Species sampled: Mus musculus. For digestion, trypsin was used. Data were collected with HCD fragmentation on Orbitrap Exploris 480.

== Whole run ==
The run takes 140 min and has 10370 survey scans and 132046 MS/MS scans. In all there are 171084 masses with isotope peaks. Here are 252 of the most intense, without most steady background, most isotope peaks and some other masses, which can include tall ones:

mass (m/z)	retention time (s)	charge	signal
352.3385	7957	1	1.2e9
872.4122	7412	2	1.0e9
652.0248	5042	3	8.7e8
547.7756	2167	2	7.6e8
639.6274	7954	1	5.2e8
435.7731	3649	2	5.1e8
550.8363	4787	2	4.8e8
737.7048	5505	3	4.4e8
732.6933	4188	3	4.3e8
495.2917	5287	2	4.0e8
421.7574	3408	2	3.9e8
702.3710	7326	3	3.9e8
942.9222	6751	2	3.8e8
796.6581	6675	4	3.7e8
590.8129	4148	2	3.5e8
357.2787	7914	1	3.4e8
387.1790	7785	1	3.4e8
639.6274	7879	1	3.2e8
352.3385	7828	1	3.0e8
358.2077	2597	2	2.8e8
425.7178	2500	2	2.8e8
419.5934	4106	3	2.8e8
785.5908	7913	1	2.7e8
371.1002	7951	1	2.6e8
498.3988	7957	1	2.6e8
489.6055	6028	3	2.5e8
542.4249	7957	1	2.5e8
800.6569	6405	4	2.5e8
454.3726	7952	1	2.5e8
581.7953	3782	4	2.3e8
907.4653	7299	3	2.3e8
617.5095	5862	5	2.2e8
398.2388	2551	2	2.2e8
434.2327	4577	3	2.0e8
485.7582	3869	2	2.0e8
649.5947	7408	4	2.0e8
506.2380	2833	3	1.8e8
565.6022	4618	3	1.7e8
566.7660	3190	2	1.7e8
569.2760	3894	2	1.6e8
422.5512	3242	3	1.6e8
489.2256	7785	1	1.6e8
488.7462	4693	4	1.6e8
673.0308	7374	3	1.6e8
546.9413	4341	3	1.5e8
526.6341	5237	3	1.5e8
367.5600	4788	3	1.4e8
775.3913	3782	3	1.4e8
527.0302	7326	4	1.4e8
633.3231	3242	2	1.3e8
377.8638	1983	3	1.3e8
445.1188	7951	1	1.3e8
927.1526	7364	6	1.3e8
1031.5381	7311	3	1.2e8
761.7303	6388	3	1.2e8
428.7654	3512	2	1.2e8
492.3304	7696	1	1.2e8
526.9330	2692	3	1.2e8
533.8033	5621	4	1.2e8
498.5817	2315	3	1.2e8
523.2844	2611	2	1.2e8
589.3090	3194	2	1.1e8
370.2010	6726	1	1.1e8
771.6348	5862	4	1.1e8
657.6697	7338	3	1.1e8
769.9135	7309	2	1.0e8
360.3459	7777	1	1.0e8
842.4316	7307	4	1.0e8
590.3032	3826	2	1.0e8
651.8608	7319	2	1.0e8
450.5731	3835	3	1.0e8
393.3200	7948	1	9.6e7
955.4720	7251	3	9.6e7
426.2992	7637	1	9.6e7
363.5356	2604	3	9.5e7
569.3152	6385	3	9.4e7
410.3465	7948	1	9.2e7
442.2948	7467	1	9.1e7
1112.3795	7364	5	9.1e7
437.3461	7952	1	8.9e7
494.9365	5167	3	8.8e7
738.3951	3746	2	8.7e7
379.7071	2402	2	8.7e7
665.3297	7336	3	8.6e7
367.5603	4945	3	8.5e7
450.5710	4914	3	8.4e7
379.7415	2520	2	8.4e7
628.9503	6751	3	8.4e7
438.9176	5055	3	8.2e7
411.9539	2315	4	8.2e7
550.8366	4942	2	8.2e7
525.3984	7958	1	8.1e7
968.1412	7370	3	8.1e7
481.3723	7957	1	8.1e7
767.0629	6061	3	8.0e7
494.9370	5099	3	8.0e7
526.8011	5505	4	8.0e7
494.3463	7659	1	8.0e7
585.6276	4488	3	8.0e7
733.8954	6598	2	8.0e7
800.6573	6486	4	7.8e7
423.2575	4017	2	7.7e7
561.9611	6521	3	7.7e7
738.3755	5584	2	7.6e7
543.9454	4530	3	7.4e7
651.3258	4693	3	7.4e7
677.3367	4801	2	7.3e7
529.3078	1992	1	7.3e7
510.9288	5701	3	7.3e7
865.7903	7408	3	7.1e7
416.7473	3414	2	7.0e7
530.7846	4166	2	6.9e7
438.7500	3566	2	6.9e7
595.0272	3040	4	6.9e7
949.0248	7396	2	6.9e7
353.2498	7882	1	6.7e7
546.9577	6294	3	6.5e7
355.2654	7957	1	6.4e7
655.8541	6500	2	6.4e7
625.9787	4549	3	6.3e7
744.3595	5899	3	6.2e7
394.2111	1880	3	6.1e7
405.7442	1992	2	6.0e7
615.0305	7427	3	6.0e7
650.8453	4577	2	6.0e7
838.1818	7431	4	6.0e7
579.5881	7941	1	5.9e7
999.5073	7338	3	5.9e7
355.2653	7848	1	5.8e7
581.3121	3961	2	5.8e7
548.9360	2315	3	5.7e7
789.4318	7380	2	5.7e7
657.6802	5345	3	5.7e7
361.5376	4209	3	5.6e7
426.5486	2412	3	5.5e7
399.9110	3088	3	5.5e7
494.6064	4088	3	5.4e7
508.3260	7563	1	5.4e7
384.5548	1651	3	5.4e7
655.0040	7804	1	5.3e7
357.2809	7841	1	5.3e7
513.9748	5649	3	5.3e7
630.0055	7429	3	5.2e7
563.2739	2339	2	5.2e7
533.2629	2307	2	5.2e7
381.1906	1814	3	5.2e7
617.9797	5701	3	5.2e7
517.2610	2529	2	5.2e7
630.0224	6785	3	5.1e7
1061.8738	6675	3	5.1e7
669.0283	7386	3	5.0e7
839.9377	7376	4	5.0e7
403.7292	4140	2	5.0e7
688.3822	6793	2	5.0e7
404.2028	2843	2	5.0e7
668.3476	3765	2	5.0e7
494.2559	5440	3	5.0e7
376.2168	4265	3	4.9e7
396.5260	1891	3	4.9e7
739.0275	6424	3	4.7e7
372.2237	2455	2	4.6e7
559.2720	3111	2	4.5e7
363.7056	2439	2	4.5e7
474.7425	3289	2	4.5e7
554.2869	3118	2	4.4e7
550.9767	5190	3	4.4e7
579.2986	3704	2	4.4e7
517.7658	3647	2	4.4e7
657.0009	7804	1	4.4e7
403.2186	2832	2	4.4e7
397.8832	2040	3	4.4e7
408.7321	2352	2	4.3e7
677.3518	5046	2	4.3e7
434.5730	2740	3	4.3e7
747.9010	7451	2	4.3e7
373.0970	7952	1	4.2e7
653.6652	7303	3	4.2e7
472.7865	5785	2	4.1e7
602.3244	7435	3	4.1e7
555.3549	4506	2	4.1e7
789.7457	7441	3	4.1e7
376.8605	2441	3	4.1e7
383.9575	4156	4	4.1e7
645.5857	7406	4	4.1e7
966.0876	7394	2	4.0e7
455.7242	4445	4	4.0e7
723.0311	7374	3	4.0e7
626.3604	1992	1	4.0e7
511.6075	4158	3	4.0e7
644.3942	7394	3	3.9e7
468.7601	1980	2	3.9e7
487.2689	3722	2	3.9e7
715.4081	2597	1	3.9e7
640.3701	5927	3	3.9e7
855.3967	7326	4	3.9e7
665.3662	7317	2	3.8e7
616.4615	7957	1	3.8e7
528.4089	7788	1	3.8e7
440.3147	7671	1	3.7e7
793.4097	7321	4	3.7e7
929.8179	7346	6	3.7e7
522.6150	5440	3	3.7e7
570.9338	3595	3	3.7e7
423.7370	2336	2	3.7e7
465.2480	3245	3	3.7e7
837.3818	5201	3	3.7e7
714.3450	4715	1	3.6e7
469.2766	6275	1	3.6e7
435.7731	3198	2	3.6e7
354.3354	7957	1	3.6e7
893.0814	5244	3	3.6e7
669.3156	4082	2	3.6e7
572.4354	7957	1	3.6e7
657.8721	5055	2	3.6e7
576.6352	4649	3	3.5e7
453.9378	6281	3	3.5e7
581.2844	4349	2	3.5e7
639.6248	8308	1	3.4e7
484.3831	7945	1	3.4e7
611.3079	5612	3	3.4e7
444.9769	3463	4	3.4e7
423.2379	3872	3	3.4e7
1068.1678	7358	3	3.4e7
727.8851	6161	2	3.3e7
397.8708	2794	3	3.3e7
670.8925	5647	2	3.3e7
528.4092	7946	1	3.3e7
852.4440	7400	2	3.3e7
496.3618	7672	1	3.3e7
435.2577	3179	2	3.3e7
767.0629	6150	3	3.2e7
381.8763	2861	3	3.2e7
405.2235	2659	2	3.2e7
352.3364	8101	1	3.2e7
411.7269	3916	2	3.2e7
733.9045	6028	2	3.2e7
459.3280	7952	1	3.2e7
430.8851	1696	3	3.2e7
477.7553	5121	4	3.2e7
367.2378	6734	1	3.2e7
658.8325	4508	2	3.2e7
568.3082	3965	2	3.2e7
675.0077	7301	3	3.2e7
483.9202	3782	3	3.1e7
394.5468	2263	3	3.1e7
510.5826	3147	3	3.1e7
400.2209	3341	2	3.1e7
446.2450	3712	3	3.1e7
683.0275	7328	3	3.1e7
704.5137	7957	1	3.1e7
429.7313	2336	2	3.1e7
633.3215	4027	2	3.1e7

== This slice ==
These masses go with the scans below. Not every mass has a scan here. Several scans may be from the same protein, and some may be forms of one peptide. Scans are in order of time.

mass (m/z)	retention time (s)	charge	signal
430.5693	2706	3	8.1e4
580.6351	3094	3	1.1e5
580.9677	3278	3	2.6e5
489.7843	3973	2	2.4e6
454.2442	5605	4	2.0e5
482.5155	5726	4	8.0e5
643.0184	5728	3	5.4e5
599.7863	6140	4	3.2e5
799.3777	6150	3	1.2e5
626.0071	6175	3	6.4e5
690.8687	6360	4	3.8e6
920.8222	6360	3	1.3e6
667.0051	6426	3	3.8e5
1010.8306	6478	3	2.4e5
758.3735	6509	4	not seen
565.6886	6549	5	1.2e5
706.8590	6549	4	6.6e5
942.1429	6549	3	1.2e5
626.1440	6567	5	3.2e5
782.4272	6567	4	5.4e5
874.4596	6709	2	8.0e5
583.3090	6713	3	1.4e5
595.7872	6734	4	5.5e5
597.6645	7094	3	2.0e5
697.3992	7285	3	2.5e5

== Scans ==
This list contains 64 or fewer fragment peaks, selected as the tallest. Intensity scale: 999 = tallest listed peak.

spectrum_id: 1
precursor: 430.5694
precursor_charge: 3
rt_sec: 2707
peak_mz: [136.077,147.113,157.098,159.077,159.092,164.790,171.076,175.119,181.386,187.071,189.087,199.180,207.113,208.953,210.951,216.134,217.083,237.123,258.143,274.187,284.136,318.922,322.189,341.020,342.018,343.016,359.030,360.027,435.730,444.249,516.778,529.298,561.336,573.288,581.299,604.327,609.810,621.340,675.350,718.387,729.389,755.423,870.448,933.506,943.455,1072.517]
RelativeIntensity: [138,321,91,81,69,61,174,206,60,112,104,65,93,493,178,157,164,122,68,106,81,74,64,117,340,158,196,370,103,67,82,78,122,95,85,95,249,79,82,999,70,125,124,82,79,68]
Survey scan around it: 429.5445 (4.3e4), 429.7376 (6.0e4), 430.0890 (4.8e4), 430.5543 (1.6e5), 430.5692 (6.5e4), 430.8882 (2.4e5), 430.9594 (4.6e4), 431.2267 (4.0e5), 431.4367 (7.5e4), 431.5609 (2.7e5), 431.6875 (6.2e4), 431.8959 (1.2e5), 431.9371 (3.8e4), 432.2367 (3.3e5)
Sequences that fit:
1. KEVESLNETLK	probable
From: Golgin subfamily A member 4 (Golga4, Q91VW5)
Marked peaks:
mz,ion
147.113,y_1
573.288,b_5
604.327,y_5
581.299,y_10^2
933.506,y_8
516.778,y_9^2
258.143,b_2

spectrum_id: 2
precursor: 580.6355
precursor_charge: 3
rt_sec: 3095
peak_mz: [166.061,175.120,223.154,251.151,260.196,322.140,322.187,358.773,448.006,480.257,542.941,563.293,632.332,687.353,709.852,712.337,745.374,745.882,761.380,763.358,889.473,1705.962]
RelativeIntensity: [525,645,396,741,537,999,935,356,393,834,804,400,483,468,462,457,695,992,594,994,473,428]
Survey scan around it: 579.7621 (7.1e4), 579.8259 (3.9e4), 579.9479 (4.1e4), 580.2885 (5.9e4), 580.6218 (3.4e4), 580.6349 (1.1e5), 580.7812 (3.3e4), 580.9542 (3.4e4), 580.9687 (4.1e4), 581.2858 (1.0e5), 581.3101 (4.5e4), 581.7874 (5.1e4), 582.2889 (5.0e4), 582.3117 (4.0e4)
Sequences that fit:
1. LHAEELASKEQELSR	probable
From: Golgin subfamily A member 4 (Golga4, Q91VW5)
Marked peaks:
mz,ion
745.882,y_13^2 13C
322.187,b_3
542.941,y_14^3
251.151,b_2
745.374,y_13^2
175.120,y_1
761.380,y_6
632.332,y_5
889.473,y_7
709.852,y_12^2
223.154,a_2

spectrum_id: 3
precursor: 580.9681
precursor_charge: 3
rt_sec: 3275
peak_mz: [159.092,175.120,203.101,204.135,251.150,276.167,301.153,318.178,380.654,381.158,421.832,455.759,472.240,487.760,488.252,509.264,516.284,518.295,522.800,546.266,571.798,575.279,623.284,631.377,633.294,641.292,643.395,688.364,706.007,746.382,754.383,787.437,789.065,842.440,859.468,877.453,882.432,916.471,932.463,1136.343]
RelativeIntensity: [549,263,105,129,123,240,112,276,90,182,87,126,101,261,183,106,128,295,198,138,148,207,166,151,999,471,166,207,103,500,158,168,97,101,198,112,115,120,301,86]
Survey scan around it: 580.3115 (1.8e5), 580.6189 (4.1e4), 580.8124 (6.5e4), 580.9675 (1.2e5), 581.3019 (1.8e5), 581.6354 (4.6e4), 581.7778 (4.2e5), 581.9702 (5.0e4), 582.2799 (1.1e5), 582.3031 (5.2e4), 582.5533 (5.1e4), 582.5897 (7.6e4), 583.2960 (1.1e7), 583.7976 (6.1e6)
Sequences that fit:
1. IHSSSEIQNNISLNGK	confident
From: Protein TANC2 (Tanc2, A2A690)
Marked peaks:
mz,ion
641.292,b_6
518.295,y_5
318.178,y_3
859.468,y_8
623.284,b_6-H2O
754.383,b_7
631.377,y_6
204.135,y_2
251.150,b_2
882.432,b_8
301.153,y_3-NH3
842.440,y_8-NH3

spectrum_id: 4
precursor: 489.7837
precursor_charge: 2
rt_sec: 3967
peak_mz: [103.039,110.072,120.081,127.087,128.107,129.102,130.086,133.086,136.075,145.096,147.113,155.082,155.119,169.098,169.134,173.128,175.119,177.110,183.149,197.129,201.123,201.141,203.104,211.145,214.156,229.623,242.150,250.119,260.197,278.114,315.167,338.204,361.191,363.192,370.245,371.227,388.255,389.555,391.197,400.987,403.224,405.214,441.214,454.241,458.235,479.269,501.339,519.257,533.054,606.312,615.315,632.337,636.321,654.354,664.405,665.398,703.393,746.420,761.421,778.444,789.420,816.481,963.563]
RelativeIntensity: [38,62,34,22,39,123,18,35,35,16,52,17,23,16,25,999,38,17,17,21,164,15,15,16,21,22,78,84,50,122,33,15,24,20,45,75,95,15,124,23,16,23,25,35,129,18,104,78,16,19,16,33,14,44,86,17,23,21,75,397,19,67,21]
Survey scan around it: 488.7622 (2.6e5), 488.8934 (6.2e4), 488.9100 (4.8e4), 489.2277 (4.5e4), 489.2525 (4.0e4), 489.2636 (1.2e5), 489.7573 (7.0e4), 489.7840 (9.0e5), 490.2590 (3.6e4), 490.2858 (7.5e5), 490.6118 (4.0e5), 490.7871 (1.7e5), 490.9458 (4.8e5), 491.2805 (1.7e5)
Sequences that fit:
1. TVNYIQLK	confident
From: Twinfilin-2 (Twf2, Q9Z0P5)
Marked peaks:
mz,ion
173.128,a_2
778.444,y_6
201.123,b_2
391.197,NYI internal
129.102,y_1-H2O
278.114,NY internal
501.339,y_4
388.255,y_3
664.405,y_5
250.119,NY-CO internal
519.257,NYIQ internal
371.227,y_3-NH3
761.421,y_6-NH3
147.113,y_1
260.197,y_2
370.245,y_3-H2O
136.075,Y immonium
315.167,b_3
405.214,YIQ internal
130.086,y_1-NH3
Probably mixed in: LQQHPVLPVPGER, 3+, precursor 490.61. Ions: y_1 175.119, b_2 242.150, y_4 458.235, y_6 654.354, b_6 703.393, y_9 963.563

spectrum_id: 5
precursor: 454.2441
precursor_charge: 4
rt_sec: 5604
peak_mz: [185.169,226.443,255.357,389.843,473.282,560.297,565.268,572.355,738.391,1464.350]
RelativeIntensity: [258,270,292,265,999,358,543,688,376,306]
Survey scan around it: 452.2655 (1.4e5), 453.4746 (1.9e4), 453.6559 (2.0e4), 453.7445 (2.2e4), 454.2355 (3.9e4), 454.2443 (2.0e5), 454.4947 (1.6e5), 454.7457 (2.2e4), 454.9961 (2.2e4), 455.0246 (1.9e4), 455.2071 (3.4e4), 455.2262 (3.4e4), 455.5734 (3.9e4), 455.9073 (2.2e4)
Sequences that fit:
1. KHSGNITFDEIVNIAR	probable
From: Large ribosomal subunit protein uL11 (Rpl12, P35979)
Marked peaks:
mz,ion
473.282,y_4
572.355,y_5
565.268,b_10^2
738.391,b_7

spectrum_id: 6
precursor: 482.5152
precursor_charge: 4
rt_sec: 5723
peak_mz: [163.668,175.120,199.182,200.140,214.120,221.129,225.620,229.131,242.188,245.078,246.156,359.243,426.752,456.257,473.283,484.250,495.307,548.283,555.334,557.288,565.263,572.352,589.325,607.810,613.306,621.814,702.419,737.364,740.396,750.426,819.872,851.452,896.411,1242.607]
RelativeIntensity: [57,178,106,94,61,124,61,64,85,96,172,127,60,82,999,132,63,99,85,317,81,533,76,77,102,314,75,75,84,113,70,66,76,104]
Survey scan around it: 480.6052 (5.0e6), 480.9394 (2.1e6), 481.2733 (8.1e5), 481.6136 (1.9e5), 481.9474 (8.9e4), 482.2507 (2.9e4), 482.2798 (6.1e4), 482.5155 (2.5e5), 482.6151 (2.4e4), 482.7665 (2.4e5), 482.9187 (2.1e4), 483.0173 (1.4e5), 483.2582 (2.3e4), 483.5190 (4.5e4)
Relative to scan 5, this peptide measures about 113.08 Da heavier. The peaks in common include scan 5's y_4 and y_5. Shifted by that mass, divided by the ion's charge: scan 5's b_10^2 to 621.814 (b_11^2 here).
Sequences that fit:
1. IKHSGNITFDEIVNIAR	confident
From: Large ribosomal subunit protein uL11 (Rpl12, P35979)
Marked peaks:
mz,ion
473.283,y_4
572.352,y_5
557.288,b_10^2
621.814,b_11^2
175.120,y_1
246.156,y_2
359.243,y_3
750.426,b_7
1242.607,b_11
613.306,b_11-NH3^2
548.283,b_10-H2O^2
245.078,DE internal
555.334,y_5-NH3
242.188,b_2
456.257,y_4-NH3
589.325,y_10^2
229.131,y_2-NH3
214.120,VN internal

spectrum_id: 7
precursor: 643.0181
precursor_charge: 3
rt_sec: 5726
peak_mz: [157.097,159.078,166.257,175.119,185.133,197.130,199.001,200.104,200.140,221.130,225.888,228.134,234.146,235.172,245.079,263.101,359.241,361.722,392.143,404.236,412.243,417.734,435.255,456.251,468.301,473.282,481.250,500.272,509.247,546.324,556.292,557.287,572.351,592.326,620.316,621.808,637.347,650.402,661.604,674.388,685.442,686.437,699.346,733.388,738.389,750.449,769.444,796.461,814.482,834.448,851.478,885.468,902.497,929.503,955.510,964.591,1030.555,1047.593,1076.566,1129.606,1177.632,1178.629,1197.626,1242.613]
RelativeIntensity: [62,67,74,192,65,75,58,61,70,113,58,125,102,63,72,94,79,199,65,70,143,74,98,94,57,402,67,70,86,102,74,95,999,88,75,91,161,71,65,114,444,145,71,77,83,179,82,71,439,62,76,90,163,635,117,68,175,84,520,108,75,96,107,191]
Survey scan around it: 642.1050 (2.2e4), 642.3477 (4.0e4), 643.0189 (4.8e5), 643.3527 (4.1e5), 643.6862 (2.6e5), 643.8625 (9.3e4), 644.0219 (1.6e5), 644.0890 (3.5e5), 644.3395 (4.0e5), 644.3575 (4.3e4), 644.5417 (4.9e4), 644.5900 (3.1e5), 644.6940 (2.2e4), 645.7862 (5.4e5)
Same neutral mass as scan 6, at another charge and at about the same time. Recurring here: that scan's b_10^2, b_11, b_11^2, y_1, y_3, y_4 and y_5.
Sequences that fit:
1. IKHSGNITFDEIVNIAR	confident
From: Large ribosomal subunit protein uL11 (Rpl12, P35979)
Marked peaks:
mz,ion
572.351,y_5
929.503,y_8
1076.566,y_9
685.442,y_6
814.482,y_7
473.282,y_4
175.119,y_1
1242.613,b_11
637.347,b_6
228.134,NI internal
1178.629,y_10 13C
557.287,b_10^2
456.251,y_4-NH3
263.101,FD internal
621.808,b_11^2
359.241,y_3
733.388,b_7-NH3
851.478,b_8
1177.632,y_10
620.316,b_6-NH3
417.734,b_8-NH3^2
245.079,DE internal
796.461,y_7-H2O
200.140,NI-CO internal
392.143,FDE internal
834.448,b_8-NH3

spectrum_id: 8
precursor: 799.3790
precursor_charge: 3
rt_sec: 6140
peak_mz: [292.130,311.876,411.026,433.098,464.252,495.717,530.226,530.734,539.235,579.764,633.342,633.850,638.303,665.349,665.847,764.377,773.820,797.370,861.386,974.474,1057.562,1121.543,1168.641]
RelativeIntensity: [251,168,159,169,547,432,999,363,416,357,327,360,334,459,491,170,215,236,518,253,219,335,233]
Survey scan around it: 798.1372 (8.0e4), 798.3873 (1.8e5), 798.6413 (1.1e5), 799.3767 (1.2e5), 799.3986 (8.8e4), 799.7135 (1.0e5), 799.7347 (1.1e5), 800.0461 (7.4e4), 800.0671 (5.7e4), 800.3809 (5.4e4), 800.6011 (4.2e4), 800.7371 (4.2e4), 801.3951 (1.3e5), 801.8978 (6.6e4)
Sequences that fit:
1. HTHEGDALESVVFIYSM(ox)PGYK	probable
From: Twinfilin-2 (Twf2, Q9Z0P5)
Marked peaks:
mz,ion
530.226,b_10-H2O^2
464.252,y_4
861.386,b_8
495.717,b_9^2
539.235,b_10^2
579.764,b_11-H2O^2
1121.543,y_9
638.303,b_12^2
974.474,y_8

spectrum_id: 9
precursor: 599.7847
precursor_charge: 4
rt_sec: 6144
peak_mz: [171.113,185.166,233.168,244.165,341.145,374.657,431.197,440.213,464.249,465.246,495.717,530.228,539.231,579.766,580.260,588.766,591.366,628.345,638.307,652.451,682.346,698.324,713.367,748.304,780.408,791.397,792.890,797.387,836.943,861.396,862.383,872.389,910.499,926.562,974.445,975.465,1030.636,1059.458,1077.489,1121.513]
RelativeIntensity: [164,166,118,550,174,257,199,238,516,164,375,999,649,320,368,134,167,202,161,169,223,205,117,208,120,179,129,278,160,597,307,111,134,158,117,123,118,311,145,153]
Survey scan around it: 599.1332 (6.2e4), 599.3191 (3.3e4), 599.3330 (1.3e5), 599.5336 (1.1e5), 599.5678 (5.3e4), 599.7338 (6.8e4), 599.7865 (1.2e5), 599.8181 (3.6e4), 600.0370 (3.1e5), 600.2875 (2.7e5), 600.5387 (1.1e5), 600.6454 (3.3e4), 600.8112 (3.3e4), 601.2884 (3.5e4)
The same neutral mass as scan 8, in a different charge state and at about the same time. Shared peaks include scan 8's b_8, b_9^2, b_10^2, b_12^2 and y_4.
Sequences that fit:
1. HTHEGDALESVVFIYSM(ox)PGYK	probable
From: Twinfilin-2 (Twf2, Q9Z0P5)
Marked peaks:
mz,ion
530.228,b_10-H2O^2
539.231,b_10^2
861.396,b_8
464.249,y_4
495.717,b_9^2
579.766,b_11-H2O^2
1059.458,b_10-H2O
797.387,y_7-CH4SO
374.657,b_7^2
748.304,b_7
698.324,y_6
431.197,b_8^2
341.145,y_6-NH3^2
638.307,b_12^2
1121.513,y_9
588.766,b_11^2

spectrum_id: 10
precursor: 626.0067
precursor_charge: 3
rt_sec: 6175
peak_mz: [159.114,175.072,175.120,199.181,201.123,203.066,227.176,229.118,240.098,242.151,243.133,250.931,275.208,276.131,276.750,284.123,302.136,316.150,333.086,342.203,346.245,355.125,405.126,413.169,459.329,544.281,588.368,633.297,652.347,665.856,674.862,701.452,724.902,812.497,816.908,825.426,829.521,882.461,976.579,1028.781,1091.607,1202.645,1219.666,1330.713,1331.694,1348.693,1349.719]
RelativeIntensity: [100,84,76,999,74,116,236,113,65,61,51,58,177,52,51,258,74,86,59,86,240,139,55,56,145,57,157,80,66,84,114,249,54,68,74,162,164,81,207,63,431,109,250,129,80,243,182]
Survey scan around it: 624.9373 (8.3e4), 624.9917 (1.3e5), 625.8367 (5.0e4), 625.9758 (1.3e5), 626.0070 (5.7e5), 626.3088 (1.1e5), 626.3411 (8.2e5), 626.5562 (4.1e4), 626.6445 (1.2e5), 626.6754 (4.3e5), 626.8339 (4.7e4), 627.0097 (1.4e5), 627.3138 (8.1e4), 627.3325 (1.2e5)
Sequences that fit:
1. LLDSVEQDFQLEIAKK	confident
From: Twinfilin-2 (Twf2, Q9Z0P5)
Marked peaks:
mz,ion
199.181,a_2
1091.607,y_9
284.123,DSV-H2O internal
1219.666,y_10
701.452,y_6
1348.693,y_11
346.245,y_3
227.176,b_2
976.579,y_8
275.208,y_2
829.521,y_7
825.426,y_14^2
588.368,y_5
459.329,y_4
1330.713,y_11-H2O
203.066,DS internal
674.862,y_11^2
229.118,LD internal
1202.645,y_10-NH3
316.150,LDS internal
342.203,b_3
175.072,DS-CO internal
665.856,y_11-H2O^2
1331.694,y_11-NH3
302.136,DSV internal
201.123,LD-CO internal
816.908,y_14-NH3^2
812.497,y_7-NH3
242.151,QL internal
243.133,LE internal

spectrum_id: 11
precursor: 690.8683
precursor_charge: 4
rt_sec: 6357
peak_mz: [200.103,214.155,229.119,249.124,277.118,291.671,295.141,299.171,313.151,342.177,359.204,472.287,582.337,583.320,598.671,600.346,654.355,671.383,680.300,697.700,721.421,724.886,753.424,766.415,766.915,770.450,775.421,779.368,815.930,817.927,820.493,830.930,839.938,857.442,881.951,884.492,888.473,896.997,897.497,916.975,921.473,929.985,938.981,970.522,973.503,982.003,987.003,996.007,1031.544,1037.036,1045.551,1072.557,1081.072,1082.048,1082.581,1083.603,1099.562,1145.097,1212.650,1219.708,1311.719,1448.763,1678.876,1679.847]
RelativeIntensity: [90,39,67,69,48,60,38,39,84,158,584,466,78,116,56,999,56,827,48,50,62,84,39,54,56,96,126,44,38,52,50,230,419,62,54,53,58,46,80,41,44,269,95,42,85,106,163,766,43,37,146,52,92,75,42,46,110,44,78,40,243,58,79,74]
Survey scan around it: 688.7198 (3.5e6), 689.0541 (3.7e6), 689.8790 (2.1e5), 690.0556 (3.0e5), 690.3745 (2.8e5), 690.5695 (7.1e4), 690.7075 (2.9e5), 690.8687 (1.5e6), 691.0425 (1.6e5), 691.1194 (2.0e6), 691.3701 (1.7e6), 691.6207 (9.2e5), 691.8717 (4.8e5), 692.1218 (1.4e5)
Sequences that fit:
1. LDLERETIELVHTEPTNVAQLPSR	confident
From: Twinfilin-2 (Twf2, Q9Z0P5)
Marked peaks:
mz,ion
600.346,y_5
671.383,y_6
996.007,b_17^2
359.204,y_3
472.287,y_4
839.938,b_14^2
929.985,b_16-H2O^2
1311.719,b_11
830.930,b_14-H2O^2
987.003,b_17-H2O^2
342.177,y_3-NH3
1045.551,b_18^2
775.421,b_13^2
583.320,y_5-NH3
1099.562,b_9
770.450,y_7
938.981,b_16^2
1081.072,b_19^2
200.103,AQ internal
724.886,b_12^2
313.151,PTN internal
1678.876,b_14
1212.650,b_10
582.337,y_5-H2O
229.119,b_2
857.442,b_7
291.671,y_5-H2O^2
1448.763,b_12
888.473,b_15^2
654.355,y_6-NH3
766.915,b_13-NH3^2
766.415,b_13-H2O^2
884.492,y_8
1072.557,b_19-NH3^2
1145.097,b_20^2
970.522,b_8
1082.581,y_10
299.171,VAQ internal
753.424,y_7-NH3
295.141,PTN-H2O internal
1037.036,b_18-NH3^2

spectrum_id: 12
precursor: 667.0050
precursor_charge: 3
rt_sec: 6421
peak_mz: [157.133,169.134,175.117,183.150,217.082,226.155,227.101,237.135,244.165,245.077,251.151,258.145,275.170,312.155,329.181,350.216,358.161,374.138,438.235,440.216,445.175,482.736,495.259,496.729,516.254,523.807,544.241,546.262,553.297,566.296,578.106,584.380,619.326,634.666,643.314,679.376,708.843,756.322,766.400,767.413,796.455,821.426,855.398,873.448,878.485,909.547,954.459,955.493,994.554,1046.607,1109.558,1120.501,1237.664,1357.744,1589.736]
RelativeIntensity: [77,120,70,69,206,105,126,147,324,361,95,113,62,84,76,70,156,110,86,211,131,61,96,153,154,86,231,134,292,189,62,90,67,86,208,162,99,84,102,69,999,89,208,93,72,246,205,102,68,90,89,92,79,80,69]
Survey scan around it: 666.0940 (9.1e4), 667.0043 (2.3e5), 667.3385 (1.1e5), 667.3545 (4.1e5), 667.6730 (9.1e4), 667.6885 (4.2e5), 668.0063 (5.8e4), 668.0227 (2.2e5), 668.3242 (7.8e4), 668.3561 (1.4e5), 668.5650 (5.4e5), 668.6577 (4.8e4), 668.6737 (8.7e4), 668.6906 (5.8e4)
Sequences that fit:
1. DELFGTVKDDLSLAGYQK	confident
From: Twinfilin-2 (Twf2, Q9Z0P5)
Marked peaks:
mz,ion
245.077,b_2
544.241,b_5-H2O
217.082,a_2
566.296,y_5
679.376,y_6
358.161,b_3
546.262,y_10-H2O^2
258.145,y_2-NH3
766.400,y_7
708.843,b_13-NH3^2
495.259,y_4
873.448,b_8-NH3
1120.501,b_10
1109.558,y_10
821.426,y_15^2
438.235,y_3
1237.664,y_11
329.181,SLAG internal
619.326,y_11^2
275.170,y_2
Probably mixed in: VPEM(ox)AVPDVHLPDVQLPK, 3+, precursor 667.36. Ions: y_2 244.165, y_5 584.380, b_6 643.314, y_7 796.455, b_8 855.398, y_8 909.547, b_9 954.459, y_9 1046.607, y_12 1357.744

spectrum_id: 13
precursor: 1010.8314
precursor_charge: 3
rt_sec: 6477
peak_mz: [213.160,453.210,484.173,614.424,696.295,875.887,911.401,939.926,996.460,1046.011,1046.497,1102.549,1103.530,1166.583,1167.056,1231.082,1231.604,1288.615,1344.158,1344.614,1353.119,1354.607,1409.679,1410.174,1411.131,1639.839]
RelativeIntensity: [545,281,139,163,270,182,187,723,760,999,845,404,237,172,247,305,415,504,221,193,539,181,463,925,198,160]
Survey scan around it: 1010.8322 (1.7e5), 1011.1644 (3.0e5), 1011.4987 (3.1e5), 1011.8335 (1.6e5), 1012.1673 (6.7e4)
Sequences that fit:
1. VIIEDEQLVLGASQEPVGRWDQDYDR	confident
From: Twinfilin-2 (Twf2, Q9Z0P5)
Marked peaks:
mz,ion
1046.011,y_18^2
1410.174,y_24^2 13C
996.460,y_17^2
939.926,y_16^2
213.160,b_2
1353.119,y_23^2
1288.615,y_22^2
1409.679,y_24^2
1102.549,y_19^2
1231.082,y_21^2
453.210,y_3
696.295,y_5
1344.614,y_23-NH3^2
911.401,y_15^2
875.887,y_14^2
1166.583,y_20^2

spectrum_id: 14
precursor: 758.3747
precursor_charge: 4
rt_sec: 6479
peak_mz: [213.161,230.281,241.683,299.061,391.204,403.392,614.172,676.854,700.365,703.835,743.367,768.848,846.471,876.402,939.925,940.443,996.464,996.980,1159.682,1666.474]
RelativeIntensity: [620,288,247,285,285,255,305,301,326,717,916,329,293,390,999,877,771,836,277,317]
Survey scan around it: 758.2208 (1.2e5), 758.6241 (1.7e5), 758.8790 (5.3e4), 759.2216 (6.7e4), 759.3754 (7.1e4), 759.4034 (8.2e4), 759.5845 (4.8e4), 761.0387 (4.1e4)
Same neutral mass as scan 13, in a different charge state and at about the same time. Recurring here: scan 13's b_2, y_16^2 and y_17^2.
Sequences that fit:
1. VIIEDEQLVLGASQEPVGRWDQDYDR	possible
From: Twinfilin-2 (Twf2, Q9Z0P5), if the peptide is right
Marked peaks:
mz,ion
939.925,y_16^2
996.464,y_17^2
703.835,y_11^2
213.161,b_2

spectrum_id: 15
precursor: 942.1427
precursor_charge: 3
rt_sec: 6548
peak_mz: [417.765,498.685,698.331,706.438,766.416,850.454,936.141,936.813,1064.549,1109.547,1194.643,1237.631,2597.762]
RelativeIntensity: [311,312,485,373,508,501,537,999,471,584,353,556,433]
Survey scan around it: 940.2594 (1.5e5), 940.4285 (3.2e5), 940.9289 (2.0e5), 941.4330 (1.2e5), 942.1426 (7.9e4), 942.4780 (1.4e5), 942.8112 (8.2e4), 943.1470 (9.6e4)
Sequences that fit:
1. EFGGGHIKDELFGTVKDDLSLAGYQK	possible
From: Twinfilin-2 (Twf2, Q9Z0P5), if the peptide is right
Marked peaks:
mz,ion
1109.547,y_10
1237.631,y_11
936.141,precursor-H2O^3
766.416,y_7
698.331,b_7

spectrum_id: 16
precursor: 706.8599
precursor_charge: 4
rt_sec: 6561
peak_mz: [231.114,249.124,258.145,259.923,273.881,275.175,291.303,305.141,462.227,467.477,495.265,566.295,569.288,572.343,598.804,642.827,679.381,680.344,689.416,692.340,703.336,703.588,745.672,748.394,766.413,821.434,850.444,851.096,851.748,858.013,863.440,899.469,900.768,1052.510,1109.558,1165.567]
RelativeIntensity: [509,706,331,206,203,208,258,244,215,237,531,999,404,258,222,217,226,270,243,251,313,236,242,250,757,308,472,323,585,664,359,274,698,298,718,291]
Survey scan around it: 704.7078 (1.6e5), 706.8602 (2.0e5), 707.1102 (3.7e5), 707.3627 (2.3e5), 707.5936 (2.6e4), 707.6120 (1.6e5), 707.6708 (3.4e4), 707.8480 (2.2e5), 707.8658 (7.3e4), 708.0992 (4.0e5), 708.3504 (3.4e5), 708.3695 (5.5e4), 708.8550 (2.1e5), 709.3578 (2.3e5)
Compared with scan 12, this peptide measures about 825.42 Da heavier. Shared peaks include that scan's y_2, y_4, y_5, y_6, y_7, y_10 and y_15^2.
Sequences that fit:
1. EFGGGHIKDELFGTVKDDLSLAGYQK	probable
From: Twinfilin-2 (Twf2, Q9Z0P5)
Marked peaks:
mz,ion
566.295,y_5
766.413,y_7
1109.558,y_10
249.124,a_2
495.265,y_4
258.145,y_2-NH3
821.434,y_15^2
1165.567,b_11-H2O
748.394,y_7-H2O
679.381,y_6
462.227,b_9-H2O^2
275.175,y_2

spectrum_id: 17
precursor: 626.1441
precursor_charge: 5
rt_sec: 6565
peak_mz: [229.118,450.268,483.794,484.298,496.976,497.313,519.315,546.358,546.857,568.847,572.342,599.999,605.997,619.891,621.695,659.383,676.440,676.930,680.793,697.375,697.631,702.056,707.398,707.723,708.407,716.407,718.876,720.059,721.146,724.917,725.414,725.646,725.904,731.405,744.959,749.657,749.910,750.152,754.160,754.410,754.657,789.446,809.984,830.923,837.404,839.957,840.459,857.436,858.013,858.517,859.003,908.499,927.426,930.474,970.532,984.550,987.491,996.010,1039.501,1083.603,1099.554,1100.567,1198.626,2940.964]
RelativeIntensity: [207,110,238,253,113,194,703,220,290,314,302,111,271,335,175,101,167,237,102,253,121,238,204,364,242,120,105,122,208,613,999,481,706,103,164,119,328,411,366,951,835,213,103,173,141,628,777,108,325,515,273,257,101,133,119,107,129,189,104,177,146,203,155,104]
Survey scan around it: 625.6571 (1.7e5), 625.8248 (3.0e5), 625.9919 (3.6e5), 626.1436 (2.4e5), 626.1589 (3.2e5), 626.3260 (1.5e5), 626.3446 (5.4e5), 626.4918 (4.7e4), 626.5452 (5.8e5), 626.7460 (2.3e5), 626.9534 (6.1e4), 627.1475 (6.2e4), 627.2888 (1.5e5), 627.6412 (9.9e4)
Compared with scan 11, this peptide measures about 366.24 Da heavier. Shared peaks include scan 11's b_2, b_7, b_8, b_9 and b_17^2.
Sequences that fit:
1. LDLERETIELVHTEPTNVAQLPSRIPR	probable
From: Twinfilin-2 (Twf2, Q9Z0P5)
Marked peaks:
mz,ion
725.414,y_13^2 13C
840.459,y_15^2 13C
519.315,y_9^2
839.957,y_15^2
724.917,y_13^2
568.847,y_10^2
605.997,y_16^3
908.499,y_16^2
484.298,y_8^2 13C
697.375,b_18^3
708.407,y_6-NH3
483.794,y_8^2
789.446,y_14^2
229.118,b_2
996.010,b_17^2
830.923,b_14-H2O^2
1099.554,b_9
930.474,b_16-NH3^2
987.491,b_17-NH3^2
716.407,y_13-NH3^2
970.532,b_8
857.436,b_7

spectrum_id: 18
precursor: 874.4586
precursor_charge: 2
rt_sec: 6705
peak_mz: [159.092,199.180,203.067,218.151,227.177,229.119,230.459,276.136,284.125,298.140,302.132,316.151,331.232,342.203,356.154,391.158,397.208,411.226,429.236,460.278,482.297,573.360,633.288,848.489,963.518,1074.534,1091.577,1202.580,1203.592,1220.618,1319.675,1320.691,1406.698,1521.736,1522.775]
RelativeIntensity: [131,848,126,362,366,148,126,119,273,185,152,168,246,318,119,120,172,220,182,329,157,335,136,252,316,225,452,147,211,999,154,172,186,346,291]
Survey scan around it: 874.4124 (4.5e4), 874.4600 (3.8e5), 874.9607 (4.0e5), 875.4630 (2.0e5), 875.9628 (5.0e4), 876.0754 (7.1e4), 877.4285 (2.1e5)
Compared with scan 10, the neutral mass is about 128.10 Da lighter. Shared peaks include scan 10's b_2 and b_3. Shifted by that mass: that scan's y_3 to 218.151 (y_2 here), y_4 to 331.232 (y_3 here), y_5 to 460.278 (y_4 here), y_6 to 573.360 (y_5 here), y_8 to 848.489 (y_7 here).
Sequences that fit:
1. LLDSVEQDFQLEIAK	confident
From: Twinfilin-2 (Twf2, Q9Z0P5)
Marked peaks:
mz,ion
1220.618,y_10
199.180,a_2
1091.577,y_9
227.177,b_2
218.151,y_2
1521.736,y_13
573.360,y_5
460.278,y_4
342.203,b_3
963.518,y_8
848.489,y_7
331.232,y_3
1074.534,y_9-NH3
411.226,b_4-H2O
1203.592,y_10-NH3
1406.698,y_12
298.140,LDS-H2O internal
429.236,b_4
316.151,LDS internal
1319.675,y_11
229.119,LD internal
203.067,DS internal
276.136,FQ internal

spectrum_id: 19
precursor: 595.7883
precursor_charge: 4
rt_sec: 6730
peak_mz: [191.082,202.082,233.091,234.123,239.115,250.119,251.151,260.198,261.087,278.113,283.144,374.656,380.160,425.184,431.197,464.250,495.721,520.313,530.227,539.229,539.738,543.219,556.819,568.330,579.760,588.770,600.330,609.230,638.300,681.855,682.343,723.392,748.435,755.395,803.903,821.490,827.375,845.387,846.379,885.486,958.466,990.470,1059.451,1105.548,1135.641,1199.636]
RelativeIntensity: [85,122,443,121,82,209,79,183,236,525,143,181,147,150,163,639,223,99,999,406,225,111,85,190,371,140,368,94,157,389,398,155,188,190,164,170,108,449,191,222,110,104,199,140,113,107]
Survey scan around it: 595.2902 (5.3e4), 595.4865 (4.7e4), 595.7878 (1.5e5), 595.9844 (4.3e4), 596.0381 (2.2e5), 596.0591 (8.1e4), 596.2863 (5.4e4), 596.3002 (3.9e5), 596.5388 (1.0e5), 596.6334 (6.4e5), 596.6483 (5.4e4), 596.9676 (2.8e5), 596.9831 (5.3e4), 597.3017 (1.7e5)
Compared with scan 9, the neutral mass is about 15.99 Da lighter. Recurring here: scan 9's b_7^2, b_8^2, b_9^2, b_10^2, b_11^2, b_12^2 and y_4. Moved by the same mass: that scan's y_9 to 1105.548.
Sequences that fit:
1. HTHEGDALESVVFIYSMPGYK	confident
From: Twinfilin-2 (Twf2, Q9Z0P5)
Marked peaks:
mz,ion
530.227,b_10-H2O^2
464.250,y_4
845.387,y_7
539.229,b_10^2
579.760,b_11-H2O^2
495.721,b_9^2
1059.451,b_10-H2O
374.656,b_7^2
431.197,b_8^2
638.300,b_12^2
1105.548,y_9
588.770,b_11^2
958.466,y_8
827.375,y_7-H2O
239.115,b_2

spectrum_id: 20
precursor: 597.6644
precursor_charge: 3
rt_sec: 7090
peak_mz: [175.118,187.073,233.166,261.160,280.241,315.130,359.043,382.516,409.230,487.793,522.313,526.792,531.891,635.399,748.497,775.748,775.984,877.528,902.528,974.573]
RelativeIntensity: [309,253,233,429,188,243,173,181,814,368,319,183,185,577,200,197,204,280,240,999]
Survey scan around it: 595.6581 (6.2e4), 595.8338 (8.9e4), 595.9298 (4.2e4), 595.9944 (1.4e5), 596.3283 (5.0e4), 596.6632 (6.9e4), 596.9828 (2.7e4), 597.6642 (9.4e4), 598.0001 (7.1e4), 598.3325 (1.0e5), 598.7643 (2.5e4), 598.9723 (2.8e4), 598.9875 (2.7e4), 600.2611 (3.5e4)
Sequences that fit:
1. GEQLFLEPELIIPHR	confident
From: Sphingomyelin phosphodiesterase 4 (Smpd4, Q6ZPR5)
Marked peaks:
mz,ion
974.573,y_8
409.230,y_3
635.399,y_5
261.160,LF internal
487.793,y_8^2
522.313,y_4
175.118,y_1
877.528,y_7
187.073,b_2
315.130,b_3
233.166,LF-CO internal
748.497,y_6

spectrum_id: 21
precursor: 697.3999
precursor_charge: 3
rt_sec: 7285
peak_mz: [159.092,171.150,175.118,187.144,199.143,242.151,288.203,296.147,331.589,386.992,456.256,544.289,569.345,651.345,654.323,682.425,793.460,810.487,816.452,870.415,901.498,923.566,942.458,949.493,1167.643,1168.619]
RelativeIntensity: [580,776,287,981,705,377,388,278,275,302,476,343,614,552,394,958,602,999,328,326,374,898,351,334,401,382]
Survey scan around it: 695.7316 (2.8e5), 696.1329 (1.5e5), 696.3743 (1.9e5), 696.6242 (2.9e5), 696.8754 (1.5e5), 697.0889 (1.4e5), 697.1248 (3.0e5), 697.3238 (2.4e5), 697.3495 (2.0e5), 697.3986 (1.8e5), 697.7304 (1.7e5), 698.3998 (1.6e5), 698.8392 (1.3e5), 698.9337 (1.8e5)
Sequences that fit:
1. VVVKAPDEDTLIQLLTHAK	probable
From: Peptidyl-tRNA hydrolase 2, mitochondrial (Ptrh2, Q8R2Y8)
Marked peaks:
mz,ion
810.487,y_7
682.425,y_6
923.566,y_8
171.150,a_2
199.143,b_2
569.345,y_5
793.460,y_7-NH3
456.256,y_4
1167.643,b_11
242.151,IQ internal

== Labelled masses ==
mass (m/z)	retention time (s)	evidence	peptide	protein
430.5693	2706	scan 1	KEVESLNETLK	Golga4
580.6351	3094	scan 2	LHAEELASKEQELSR	Golga4
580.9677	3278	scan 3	IHSSSEIQNNISLNGK	Tanc2
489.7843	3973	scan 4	TVNYIQLK	Twf2
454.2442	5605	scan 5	KHSGNITFDEIVNIAR	Rpl12
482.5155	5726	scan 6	IKHSGNITFDEIVNIAR	Rpl12
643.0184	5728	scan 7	IKHSGNITFDEIVNIAR	Rpl12
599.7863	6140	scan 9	HTHEGDALESVVFIYSM(ox)PGYK	Twf2
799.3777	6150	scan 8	HTHEGDALESVVFIYSM(ox)PGYK	Twf2
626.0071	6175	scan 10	LLDSVEQDFQLEIAKK	Twf2
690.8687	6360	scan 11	LDLERETIELVHTEPTNVAQLPSR	Twf2
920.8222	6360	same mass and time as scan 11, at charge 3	LDLERETIELVHTEPTNVAQLPSR	Twf2
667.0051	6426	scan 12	DELFGTVKDDLSLAGYQK	Twf2
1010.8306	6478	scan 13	VIIEDEQLVLGASQEPVGRWDQDYDR	Twf2
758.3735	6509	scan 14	VIIEDEQLVLGASQEPVGRWDQDYDR (uncertain)	Twf2, if the peptide is right
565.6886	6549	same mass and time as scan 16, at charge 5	EFGGGHIKDELFGTVKDDLSLAGYQK	Twf2
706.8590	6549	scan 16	EFGGGHIKDELFGTVKDDLSLAGYQK	Twf2
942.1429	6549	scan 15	EFGGGHIKDELFGTVKDDLSLAGYQK (uncertain)	Twf2, if the peptide is right
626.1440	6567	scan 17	LDLERETIELVHTEPTNVAQLPSRIPR	Twf2
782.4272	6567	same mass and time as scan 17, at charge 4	LDLERETIELVHTEPTNVAQLPSRIPR	Twf2
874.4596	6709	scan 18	LLDSVEQDFQLEIAK	Twf2
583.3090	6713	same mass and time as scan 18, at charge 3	LLDSVEQDFQLEIAK	Twf2
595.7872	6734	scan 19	HTHEGDALESVVFIYSMPGYK	Twf2
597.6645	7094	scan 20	GEQLFLEPELIIPHR	Smpd4
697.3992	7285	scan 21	VVVKAPDEDTLIQLLTHAK	Ptrh2

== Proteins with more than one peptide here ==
- Scans 1 and 2: 2 peptides of Golgin subfamily A member 4 (Golga4, Q91VW5). These scans cover residues 504-518 and 1554-1564 of its 2238 residues.
- Scans 4, 8, 9, 10, 11, 12, 13, 16, 17, 18 and 19: 9 peptides of Twinfilin-2 (Twf2, Q9Z0P5). These scans cover residues 30-55, 111-136, 197-231, 243-263 and 279-294 of its 349 residues. Scans 14 and 15 may belong here too.
- Scans 5, 6 and 7: 2 peptides of Large ribosomal subunit protein uL11 (Rpl12, P35979). These scans cover residues 98-114 of its 165 residues.